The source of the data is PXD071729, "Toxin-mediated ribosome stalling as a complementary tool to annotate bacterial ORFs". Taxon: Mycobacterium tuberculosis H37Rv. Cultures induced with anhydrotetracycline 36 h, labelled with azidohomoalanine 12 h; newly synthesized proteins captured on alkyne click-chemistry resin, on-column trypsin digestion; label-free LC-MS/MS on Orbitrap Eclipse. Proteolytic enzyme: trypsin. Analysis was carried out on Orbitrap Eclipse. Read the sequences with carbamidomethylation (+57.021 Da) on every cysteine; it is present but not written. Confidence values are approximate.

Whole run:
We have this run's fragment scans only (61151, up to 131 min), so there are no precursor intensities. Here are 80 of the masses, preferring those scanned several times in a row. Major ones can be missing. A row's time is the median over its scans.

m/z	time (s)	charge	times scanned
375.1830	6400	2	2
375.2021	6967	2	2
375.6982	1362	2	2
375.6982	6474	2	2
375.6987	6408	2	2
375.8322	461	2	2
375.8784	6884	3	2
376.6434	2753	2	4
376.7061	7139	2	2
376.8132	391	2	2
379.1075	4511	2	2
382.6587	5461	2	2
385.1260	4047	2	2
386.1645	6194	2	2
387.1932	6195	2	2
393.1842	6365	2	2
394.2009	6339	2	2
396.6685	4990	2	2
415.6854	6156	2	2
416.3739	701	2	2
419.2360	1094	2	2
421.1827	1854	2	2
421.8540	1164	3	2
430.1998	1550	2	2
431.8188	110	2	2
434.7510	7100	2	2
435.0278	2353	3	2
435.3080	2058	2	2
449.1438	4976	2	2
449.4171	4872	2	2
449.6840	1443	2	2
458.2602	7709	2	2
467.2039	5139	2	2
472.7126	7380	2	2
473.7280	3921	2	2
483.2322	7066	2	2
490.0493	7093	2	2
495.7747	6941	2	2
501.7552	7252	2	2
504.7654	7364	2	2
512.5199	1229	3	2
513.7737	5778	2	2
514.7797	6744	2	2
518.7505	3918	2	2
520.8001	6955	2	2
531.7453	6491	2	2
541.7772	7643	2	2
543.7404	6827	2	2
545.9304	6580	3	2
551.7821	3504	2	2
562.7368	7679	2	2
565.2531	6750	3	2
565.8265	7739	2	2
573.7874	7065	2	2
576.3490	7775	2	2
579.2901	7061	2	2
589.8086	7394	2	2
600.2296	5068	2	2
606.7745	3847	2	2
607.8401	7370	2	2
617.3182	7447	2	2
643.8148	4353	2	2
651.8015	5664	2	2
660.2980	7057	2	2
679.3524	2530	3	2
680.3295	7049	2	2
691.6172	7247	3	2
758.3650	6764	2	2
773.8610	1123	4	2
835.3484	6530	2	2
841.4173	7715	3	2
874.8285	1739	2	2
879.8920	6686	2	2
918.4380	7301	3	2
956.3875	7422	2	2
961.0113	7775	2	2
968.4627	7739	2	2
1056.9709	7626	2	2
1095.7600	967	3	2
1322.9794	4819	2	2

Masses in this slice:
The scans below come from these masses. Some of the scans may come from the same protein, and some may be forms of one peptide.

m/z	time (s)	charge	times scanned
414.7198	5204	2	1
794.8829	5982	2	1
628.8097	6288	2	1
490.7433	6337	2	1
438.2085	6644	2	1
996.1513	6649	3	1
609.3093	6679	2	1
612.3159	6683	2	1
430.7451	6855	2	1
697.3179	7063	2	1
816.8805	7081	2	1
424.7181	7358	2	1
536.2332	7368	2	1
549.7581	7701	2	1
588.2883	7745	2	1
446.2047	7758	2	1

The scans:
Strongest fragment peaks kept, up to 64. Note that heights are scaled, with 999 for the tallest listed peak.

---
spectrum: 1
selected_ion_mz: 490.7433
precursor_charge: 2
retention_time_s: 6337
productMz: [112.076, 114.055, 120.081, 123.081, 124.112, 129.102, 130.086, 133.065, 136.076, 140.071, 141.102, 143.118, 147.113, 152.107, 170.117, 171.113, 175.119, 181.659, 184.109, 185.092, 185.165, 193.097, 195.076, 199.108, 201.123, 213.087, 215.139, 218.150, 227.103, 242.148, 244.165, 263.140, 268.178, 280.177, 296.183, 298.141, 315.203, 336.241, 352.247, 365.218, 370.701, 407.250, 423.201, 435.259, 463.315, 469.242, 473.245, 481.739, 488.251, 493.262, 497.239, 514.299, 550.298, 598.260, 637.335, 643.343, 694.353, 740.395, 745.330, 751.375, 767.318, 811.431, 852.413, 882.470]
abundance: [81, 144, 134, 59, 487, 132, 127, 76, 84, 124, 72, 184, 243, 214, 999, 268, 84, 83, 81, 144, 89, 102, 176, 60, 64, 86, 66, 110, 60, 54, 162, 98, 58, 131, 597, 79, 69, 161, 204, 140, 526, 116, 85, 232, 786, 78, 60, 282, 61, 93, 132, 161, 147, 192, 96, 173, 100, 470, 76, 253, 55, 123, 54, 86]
Plausible peptides: {"QTGGSGQFAK": 0.99}
From: Elongation factor G (fusA, P9WNM7)
Marked peaks: 120.081 F immonium, 129.102 y1-H2O, 130.086 y1-NH3, 147.113 y1, 201.123 y2-NH3, 213.087 b2-NH3, 218.150 y2, 365.218 y3, 481.739 precursor-H2O²⁺, 550.298 y5, 598.260 b7-H2O, 637.335 y6, 694.353 y7, 745.330 b8-H2O, 751.375 y8

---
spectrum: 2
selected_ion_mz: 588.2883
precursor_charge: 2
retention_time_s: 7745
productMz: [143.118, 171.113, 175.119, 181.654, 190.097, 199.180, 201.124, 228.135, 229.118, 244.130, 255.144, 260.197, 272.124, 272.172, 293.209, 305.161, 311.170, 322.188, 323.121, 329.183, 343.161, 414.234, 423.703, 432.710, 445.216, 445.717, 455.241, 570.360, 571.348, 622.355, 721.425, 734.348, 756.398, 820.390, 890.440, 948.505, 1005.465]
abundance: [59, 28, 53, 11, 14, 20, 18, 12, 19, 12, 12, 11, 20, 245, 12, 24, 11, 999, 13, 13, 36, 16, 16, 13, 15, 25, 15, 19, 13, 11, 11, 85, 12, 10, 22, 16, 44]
Plausible peptides: {"AVDGVFAEDPR": 0.99}
From: Uridylate kinase (pyrH, P9WHK5)
Marked peaks: 143.118 a2, 171.113 b2, 175.119 y1, 255.144 y2-NH3, 272.124 internal VDG, 272.172 y2, 343.161 b4, 734.348 y6, 890.440 y8, 1005.465 y9

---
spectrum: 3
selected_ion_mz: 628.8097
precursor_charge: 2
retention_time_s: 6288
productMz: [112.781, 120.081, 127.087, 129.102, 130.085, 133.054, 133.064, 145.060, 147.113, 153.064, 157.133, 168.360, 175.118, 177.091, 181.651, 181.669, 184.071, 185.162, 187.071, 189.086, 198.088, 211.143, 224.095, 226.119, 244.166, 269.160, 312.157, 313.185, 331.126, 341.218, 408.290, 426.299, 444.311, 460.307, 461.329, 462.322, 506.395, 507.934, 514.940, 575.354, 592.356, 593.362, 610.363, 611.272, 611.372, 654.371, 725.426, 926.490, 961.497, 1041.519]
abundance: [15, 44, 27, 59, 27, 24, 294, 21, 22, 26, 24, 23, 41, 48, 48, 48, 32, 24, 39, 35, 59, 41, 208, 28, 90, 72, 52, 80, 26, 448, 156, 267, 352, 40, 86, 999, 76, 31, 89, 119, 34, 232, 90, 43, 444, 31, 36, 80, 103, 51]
Plausible peptides: {"GSADGGSAEALPPK": 0.99}
From: Uncharacterised methyltransferase Rv1498c (Rv1498c, P9WLW9) (or a close relative)
Marked peaks: 129.102 y1-H2O, 130.085 y1-NH3, 145.060 b2, 147.113 y1, 198.088 b3-H2O, 244.166 y2, 331.126 b4, 341.218 y3, 654.371 y6, 725.426 y7, 926.490 y10, 1041.519 y11

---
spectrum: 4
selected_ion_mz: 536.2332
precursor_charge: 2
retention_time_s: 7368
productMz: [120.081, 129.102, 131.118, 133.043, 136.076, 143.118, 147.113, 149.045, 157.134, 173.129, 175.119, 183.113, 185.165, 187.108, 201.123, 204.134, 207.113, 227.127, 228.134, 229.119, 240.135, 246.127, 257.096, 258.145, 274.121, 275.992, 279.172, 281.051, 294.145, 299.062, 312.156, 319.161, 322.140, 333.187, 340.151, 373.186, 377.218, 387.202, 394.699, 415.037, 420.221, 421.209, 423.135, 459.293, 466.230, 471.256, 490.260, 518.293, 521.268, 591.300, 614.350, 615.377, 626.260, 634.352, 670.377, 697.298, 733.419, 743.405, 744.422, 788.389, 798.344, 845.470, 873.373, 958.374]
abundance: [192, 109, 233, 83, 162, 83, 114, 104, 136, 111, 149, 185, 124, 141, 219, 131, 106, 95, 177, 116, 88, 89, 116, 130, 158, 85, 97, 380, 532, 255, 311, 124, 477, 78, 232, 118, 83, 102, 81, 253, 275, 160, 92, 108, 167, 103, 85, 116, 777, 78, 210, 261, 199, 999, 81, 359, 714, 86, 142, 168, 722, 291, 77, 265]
Plausible peptides: {"LCTACFDGK": 0.99}
From: Amidophosphoribosyltransferase (purF, P9WHQ7)
Marked peaks: 120.081 F immonium, 129.102 y1-H2O, 133.043 C(cam) immonium, 147.113 y1, 187.108 y2-NH3, 204.134 y2, 246.127 a2, 274.121 b2, 319.161 y3, 340.151 y6-H2O²⁺, 423.135 internal CFD, 466.230 y4, 626.260 y5, 697.298 y6, 798.344 y7, 958.374 y8
Apparently also in the isolation window: LNTEGVAAAVK [z=2] - 228.134 b2, 459.293 y5, 615.377 y7, 744.422 y8, 845.470 y9

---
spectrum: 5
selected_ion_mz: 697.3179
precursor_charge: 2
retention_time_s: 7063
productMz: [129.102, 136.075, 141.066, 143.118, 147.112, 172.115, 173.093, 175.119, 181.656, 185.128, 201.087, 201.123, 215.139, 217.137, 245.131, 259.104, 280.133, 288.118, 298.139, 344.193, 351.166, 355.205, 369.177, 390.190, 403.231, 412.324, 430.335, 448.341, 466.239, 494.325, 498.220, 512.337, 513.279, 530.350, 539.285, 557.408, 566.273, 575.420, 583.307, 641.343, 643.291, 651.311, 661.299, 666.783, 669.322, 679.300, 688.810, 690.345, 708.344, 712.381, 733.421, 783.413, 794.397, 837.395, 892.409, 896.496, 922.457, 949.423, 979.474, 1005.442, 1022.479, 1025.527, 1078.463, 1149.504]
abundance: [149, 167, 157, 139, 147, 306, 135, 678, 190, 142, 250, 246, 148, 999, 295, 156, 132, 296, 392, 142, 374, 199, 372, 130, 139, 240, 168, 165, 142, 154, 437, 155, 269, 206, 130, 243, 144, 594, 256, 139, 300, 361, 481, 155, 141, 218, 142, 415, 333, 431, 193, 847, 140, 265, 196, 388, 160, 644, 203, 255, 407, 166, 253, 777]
Plausible peptides: {"MIAEGSDGTEIDR": 0.99}
From: Type II NADH:quinone oxidoreductase NdhA (ndhA, P95200)
Marked peaks: 175.119 y1, 217.137 a2, 245.131 b2, 288.118 internal GTE, 403.231 y3, 688.810 precursor-NH3²⁺, 690.345 y6, 892.409 y8, 949.423 y9, 1078.463 y10, 1149.504 y11

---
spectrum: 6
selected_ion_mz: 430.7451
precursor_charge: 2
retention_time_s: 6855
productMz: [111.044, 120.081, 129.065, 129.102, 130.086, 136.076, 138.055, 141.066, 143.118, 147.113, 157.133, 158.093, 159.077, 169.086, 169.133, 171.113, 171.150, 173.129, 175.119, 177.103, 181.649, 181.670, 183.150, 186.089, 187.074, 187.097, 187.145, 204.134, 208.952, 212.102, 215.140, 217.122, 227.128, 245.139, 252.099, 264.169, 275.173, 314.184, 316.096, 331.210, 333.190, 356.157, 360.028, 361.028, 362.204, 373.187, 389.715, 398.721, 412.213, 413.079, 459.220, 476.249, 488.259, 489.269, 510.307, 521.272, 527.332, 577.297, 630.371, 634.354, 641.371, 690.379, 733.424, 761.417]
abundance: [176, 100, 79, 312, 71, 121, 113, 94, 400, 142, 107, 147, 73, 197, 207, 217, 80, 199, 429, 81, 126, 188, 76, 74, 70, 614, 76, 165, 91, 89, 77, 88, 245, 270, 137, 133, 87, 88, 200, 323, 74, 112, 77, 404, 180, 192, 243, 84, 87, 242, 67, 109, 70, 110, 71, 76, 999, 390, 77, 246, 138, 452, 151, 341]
Plausible peptides: {"VALTNSAGK": 0.99}
From: L,D-transpeptidase 5 (lprQ, P9WKV3)
Marked peaks: 129.102 y1-H2O, 130.086 y1-NH3, 143.118 a2, 147.113 y1, 171.113 b2, 204.134 y2, 275.173 y3, 362.204 y4, 459.220 y5-NH3, 476.249 y5, 577.297 y6, 690.379 y7, 761.417 y8

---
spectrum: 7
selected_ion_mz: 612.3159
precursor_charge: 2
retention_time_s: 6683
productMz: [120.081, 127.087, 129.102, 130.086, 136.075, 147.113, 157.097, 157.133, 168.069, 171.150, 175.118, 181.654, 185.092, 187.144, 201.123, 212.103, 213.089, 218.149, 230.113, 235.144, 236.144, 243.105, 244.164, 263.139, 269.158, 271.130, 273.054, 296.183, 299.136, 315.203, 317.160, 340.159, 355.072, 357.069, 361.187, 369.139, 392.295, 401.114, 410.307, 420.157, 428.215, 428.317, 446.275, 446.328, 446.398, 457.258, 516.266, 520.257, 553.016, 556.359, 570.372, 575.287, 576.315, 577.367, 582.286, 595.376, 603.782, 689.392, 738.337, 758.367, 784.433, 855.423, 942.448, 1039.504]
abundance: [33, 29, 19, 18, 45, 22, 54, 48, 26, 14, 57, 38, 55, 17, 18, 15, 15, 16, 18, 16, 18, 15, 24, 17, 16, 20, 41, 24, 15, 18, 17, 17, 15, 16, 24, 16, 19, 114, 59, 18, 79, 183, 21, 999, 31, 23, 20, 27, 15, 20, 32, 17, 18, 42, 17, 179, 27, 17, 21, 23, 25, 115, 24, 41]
Plausible peptides: {"ALPSPDEQAPAK": 0.90}
From: Probable cation-transporting ATPase I (ctpH, P96271)
Marked peaks: 129.102 y1-H2O, 130.086 y1-NH3, 147.113 y1, 157.133 a2, 201.123 y2-NH3, 218.149 y2, 315.203 y3, 428.215 y8²⁺, 520.257 y10²⁺, 758.367 y7, 855.423 y8, 942.448 y9, 1039.504 y10

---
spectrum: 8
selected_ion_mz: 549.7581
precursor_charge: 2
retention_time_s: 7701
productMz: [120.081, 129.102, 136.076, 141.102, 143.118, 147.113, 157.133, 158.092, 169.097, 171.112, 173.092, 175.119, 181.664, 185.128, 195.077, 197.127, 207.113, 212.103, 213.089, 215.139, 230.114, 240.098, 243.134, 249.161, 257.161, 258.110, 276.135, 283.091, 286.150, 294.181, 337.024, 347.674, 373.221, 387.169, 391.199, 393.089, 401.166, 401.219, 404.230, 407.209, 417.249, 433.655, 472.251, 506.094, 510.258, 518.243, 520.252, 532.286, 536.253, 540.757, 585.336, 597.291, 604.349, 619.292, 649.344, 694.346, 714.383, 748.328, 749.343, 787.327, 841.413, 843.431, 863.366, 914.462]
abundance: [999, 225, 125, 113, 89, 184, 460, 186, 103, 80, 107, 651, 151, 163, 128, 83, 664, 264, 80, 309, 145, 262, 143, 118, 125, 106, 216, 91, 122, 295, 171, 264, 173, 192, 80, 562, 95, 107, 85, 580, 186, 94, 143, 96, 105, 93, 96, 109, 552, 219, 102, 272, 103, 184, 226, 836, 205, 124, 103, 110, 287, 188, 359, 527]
Plausible peptides: {"QEFPSSEFK": 0.99}
From: ESX-1 secretion system protein EccCb1 (eccCb1, P9WNB1)
Marked peaks: 120.081 F immonium, 129.102 y1-H2O, 147.113 y1, 230.114 a2, 240.098 b2-H2O, 258.110 b2, 294.181 y2, 347.674 y6²⁺, 387.169 b3-H2O, 401.166 internal PSSE, 510.258 y4, 540.757 precursor-H2O²⁺, 597.291 y5, 694.346 y6, 787.327 b7-H2O, 841.413 y7

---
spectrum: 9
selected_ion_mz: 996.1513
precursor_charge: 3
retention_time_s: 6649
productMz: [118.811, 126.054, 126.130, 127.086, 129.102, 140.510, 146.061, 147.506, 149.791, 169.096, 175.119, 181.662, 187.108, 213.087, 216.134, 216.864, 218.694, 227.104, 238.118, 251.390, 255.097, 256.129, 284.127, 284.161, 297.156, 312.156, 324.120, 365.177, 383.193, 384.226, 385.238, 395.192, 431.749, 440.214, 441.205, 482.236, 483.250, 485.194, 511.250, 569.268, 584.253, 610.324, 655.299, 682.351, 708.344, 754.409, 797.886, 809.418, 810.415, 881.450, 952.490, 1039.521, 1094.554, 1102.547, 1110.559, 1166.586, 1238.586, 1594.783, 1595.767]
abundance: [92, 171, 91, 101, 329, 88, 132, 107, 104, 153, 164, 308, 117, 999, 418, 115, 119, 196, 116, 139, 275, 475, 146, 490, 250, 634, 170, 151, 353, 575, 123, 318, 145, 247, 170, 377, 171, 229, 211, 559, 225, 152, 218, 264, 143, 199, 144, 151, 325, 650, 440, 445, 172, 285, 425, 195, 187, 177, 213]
Plausible peptides: {"[Acetyl]-TEPDVAGAPASKPEPASTGAASAAQLSGYSR": 0.99}
From: Uridylate kinase (pyrH, P9WHK5)
Marked peaks: 175.119 y1, 238.118 internal PAS-H2O, 255.097 b2-H2O, 256.129 internal PAS, 297.156 internal AGAP, 312.156 internal PDV, 383.193 internal PDVA, 384.226 internal PASK, 395.192 internal PEPA, 440.214 internal PDVAG, 482.236 y4, 485.194 b4, 511.250 y10-H2O²⁺, 569.268 y5, 584.253 b5, 610.324 internal PASKPE, 655.299 b6, 682.351 y6, 797.886 y17²⁺, 810.415 y7, 881.450 y8, 952.490 y9, 1039.521 y10, 1102.547 y23²⁺, 1110.559 y11, 1166.586 b12, 1594.783 y17

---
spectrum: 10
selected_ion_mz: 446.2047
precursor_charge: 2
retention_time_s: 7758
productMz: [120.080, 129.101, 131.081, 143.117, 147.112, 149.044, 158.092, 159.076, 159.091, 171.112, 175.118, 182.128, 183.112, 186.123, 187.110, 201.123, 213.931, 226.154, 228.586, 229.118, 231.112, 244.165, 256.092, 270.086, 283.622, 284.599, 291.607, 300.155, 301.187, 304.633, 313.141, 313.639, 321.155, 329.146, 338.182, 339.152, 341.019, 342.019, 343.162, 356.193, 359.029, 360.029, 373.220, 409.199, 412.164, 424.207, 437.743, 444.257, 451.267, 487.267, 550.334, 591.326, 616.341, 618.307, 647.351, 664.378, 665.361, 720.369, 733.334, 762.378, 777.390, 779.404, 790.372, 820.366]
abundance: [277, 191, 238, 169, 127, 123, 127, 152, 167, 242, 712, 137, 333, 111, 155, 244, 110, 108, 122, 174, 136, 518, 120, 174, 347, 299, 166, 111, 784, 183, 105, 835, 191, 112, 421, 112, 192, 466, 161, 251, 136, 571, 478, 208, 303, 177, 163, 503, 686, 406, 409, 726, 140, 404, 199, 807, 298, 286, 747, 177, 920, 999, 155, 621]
Plausible peptides: {"ASDMWGPK": 0.99}
From: Diacylglycerol acyltransferase/mycolyltransferase Ag85A (fbpA, P9WQP3)
Marked peaks: 129.101 y1-H2O, 131.081 a2, 147.112 y1, 159.076 b2, 159.091 W immonium, 226.154 y2-H2O, 244.165 y2, 256.092 b3-H2O, 301.187 y3, 487.267 y4, 618.307 y5, 733.334 y6, 820.366 y7
Apparently also in the isolation window: QVDVIYR [z=2] - 175.118 y1, 338.182 y2, 343.162 b3, 451.267 y3, 550.334 y4, 665.361 y5

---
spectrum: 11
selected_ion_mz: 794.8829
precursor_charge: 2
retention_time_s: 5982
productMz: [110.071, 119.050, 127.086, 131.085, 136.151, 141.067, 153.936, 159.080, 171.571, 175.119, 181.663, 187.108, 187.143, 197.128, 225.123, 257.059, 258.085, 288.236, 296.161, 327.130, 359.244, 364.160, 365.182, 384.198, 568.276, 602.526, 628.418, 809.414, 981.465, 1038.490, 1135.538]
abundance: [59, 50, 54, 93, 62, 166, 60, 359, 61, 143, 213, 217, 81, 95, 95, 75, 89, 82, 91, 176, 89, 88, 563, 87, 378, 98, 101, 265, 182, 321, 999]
Plausible peptides: {"[Gln->pyro-Glu]-QLASAPGGDSYAEALR": 0.99}
From: Glutamyl-tRNA reductase (hemA, P9WMP7)
Marked peaks: 175.119 y1, 197.128 a2, 225.123 b2, 296.161 b3, 327.130 internal PGGD, 359.244 y3, 365.182 b4-H2O, 568.276 y11²⁺, 809.414 y7, 981.465 y9, 1038.490 y10, 1135.538 y11

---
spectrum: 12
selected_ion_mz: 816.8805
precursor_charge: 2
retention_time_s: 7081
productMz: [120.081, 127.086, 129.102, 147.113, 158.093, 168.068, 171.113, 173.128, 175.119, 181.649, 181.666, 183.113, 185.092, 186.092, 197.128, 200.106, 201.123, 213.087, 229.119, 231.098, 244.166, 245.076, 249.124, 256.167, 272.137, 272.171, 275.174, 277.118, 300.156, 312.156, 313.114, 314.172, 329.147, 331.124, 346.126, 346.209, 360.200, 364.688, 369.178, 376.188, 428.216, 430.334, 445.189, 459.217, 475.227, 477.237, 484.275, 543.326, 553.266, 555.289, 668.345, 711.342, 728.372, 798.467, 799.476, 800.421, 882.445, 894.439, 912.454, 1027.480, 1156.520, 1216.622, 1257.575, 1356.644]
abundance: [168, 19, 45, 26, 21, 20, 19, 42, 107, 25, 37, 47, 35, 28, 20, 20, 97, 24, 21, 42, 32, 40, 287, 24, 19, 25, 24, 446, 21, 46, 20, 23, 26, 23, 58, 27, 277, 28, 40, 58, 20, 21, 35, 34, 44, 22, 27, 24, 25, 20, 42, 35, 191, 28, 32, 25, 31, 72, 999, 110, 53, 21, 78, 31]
Plausible peptides: {"FEVTEDPSPGVDGQR": 0.99}
From: DUF3145 domain-containing protein (Rv2256c, O53530)
Marked peaks: 120.081 F immonium, 158.093 y1-NH3, 173.128 internal VT-CO, 175.119 y1, 183.113 internal VT-H2O, 185.092 internal PS, 201.123 internal VT, 213.087 internal DP, 229.119 internal EV, 231.098 internal TE, 245.076 internal ED, 249.124 a2, 277.118 b2, 329.147 internal GVDG, 346.126 internal TED, 360.200 y3, 364.688 y7²⁺, 369.178 internal PGVD, 376.188 b3, 475.227 y4, 477.237 b4, 553.266 internal PSPGVD, 711.342 y7-NH3, 728.372 y7, 894.439 y9-H2O, 912.454 y9, 1027.480 y10, 1156.520 y11, 1257.575 y12, 1356.644 y13

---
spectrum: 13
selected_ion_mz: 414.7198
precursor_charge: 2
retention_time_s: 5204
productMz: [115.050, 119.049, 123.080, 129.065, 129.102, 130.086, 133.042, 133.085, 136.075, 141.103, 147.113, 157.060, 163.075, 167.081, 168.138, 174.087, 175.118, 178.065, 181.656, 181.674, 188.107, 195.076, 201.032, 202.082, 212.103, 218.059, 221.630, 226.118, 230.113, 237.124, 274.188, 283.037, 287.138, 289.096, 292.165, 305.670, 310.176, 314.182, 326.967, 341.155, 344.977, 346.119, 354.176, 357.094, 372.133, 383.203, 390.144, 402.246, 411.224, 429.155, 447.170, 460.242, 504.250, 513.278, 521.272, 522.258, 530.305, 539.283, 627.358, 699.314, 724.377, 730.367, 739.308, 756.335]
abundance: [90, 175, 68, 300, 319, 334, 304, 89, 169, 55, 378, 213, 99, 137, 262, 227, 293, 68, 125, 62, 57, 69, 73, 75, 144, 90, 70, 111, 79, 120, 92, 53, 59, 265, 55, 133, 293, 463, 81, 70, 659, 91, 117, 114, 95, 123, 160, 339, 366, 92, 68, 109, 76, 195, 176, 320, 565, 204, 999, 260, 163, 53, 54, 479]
Plausible peptides: {"NSPQQVR": 0.99}
From: ESX-1 secretion system protein EccCb1 (eccCb1, P9WNB1)
Marked peaks: 174.087 a2, 175.118 y1, 202.082 b2, 274.188 y2, 305.670 y5-NH3²⁺, 314.182 y5²⁺, 354.176 internal PQQ, 402.246 y3, 513.278 y4-NH3, 530.305 y4, 627.358 y5
Apparently also in the isolation window: AGCQTYK [z=2] - 129.065 b2, 147.113 y1, 289.096 b3, 310.176 y2, 411.224 y3, 539.283 y4, 699.314 y5, 756.335 y6

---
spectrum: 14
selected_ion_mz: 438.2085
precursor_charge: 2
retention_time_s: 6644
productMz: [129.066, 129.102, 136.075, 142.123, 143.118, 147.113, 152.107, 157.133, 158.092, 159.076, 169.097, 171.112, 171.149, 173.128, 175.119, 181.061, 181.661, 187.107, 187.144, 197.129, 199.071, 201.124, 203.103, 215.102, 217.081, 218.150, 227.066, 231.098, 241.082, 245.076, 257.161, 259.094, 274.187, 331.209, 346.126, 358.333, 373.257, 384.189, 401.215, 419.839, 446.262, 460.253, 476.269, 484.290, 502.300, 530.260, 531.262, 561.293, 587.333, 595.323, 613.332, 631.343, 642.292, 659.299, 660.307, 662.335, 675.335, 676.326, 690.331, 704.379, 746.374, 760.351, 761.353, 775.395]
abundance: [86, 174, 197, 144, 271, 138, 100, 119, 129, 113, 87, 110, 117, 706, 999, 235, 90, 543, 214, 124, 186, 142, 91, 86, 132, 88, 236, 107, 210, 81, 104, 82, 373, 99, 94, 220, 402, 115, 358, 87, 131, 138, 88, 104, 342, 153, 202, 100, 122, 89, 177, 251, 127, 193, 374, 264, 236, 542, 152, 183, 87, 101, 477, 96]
Plausible peptides: {"EDEEVVR": 0.99}
From: Elongation factor G (fusA, P9WNM7)
Marked peaks: 158.092 y1-NH3, 175.119 y1, 217.081 a2, 227.066 b2-H2O, 245.076 b2, 257.161 y2-NH3, 274.187 y2, 346.126 a3, 373.257 y3, 484.290 y4-H2O, 502.300 y4, 613.332 y5-H2O, 631.343 y5, 746.374 y6

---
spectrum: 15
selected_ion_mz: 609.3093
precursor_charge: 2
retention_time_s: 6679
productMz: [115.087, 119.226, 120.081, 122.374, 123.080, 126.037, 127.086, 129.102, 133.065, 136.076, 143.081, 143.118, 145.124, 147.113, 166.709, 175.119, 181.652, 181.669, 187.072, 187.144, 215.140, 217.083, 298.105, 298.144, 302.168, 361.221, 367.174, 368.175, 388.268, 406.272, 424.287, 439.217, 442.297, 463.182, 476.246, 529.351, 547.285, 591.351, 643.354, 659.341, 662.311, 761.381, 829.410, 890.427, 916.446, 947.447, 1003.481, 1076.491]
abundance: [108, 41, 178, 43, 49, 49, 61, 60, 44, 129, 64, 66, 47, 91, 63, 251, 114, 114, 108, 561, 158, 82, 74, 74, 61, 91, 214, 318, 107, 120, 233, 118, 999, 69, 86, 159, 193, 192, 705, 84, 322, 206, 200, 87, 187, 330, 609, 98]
Plausible peptides: {"TLSSGEPSAVGGR": 0.90}
From: Type II NADH:quinone oxidoreductase NdhA (ndhA, P95200)
Marked peaks: 175.119 y1, 187.144 a2, 215.140 b2, 302.168 b3, 643.354 y7, 829.410 y9, 916.446 y10, 1003.481 y11
Apparently also in the isolation window: AAEGEVDADSVR [z=2] - 143.081 b2, 361.221 y3, 476.246 y4, 547.285 y5, 662.311 y6, 761.381 y7, 947.447 y9

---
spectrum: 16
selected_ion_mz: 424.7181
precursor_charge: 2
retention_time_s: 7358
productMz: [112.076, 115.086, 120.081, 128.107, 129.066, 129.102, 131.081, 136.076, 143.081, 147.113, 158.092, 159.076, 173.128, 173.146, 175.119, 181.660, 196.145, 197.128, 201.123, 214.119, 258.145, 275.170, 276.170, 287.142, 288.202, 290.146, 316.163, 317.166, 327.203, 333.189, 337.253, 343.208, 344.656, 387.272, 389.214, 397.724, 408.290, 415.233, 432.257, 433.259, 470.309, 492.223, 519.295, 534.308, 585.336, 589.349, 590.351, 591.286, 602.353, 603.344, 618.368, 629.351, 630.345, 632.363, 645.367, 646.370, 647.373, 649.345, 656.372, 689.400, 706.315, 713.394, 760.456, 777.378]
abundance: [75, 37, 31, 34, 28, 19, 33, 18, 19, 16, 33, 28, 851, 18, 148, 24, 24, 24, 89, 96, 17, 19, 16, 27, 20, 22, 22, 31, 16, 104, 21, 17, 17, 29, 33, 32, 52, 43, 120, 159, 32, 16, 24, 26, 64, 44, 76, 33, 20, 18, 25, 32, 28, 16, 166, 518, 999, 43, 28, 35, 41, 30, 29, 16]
Plausible peptides: {"AGADM[Oxidation]LVR": 0.90}
From: dTDP-glucose 4,6-dehydratase (rmlB, P9WN65)
Marked peaks: 129.066 b2, 158.092 y1-NH3, 175.119 y1, 316.163 y5-H2O²⁺, 387.272 y3, 470.309 y4-CH4SO, 534.308 y4, 585.336 y5-CH4SO, 656.372 y6-CH4SO, 713.394 y7-CH4SO

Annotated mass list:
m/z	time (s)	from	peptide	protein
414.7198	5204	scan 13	NSPQQVR	eccCb1
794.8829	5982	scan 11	[Gln->pyro-Glu]-QLASAPGGDSYAEALR	hemA
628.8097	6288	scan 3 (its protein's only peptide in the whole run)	GSADGGSAEALPPK	Rv1498c (or a close relative) (rests on one peptide)
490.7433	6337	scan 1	QTGGSGQFAK	fusA
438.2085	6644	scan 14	EDEEVVR	fusA
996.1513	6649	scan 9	[Acetyl]-TEPDVAGAPASKPEPASTGAASAAQLSGYSR	pyrH
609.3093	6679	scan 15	TLSSGEPSAVGGR	ndhA
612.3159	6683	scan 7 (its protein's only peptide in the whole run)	ALPSPDEQAPAK	ctpH (rests on one peptide)
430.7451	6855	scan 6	VALTNSAGK	lprQ
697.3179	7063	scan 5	MIAEGSDGTEIDR	ndhA
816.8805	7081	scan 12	FEVTEDPSPGVDGQR	DUF3145 domain-containing protein (O53530)
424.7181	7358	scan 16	AGADM[Oxidation]LVR	rmlB
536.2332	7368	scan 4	LCTACFDGK	purF
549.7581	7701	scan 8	QEFPSSEFK	eccCb1
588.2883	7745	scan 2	AVDGVFAEDPR	pyrH
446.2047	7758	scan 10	ASDMWGPK	fbpA

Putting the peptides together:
- Scans 1 and 14: 2 peptides of Elongation factor G (fusA, P9WNM7). These scans cover residues 300-306 and 505-514 of its 701 residues.
- Scans 2 and 9: 2 peptides of Uridylate kinase (pyrH, P9WHK5). These scans cover residues 2-32 and 186-196 of its 261 residues.
- Scans 5 and 15: 2 peptides of Type II NADH:quinone oxidoreductase NdhA (ndhA, P95200). These scans cover residues 2-14 and 288-300 of its 470 residues.
- Scans 8 and 13: 2 peptides of ESX-1 secretion system protein EccCb1 (eccCb1, P9WNB1). These scans cover residues 397-403 and 544-552 of its 591 residues.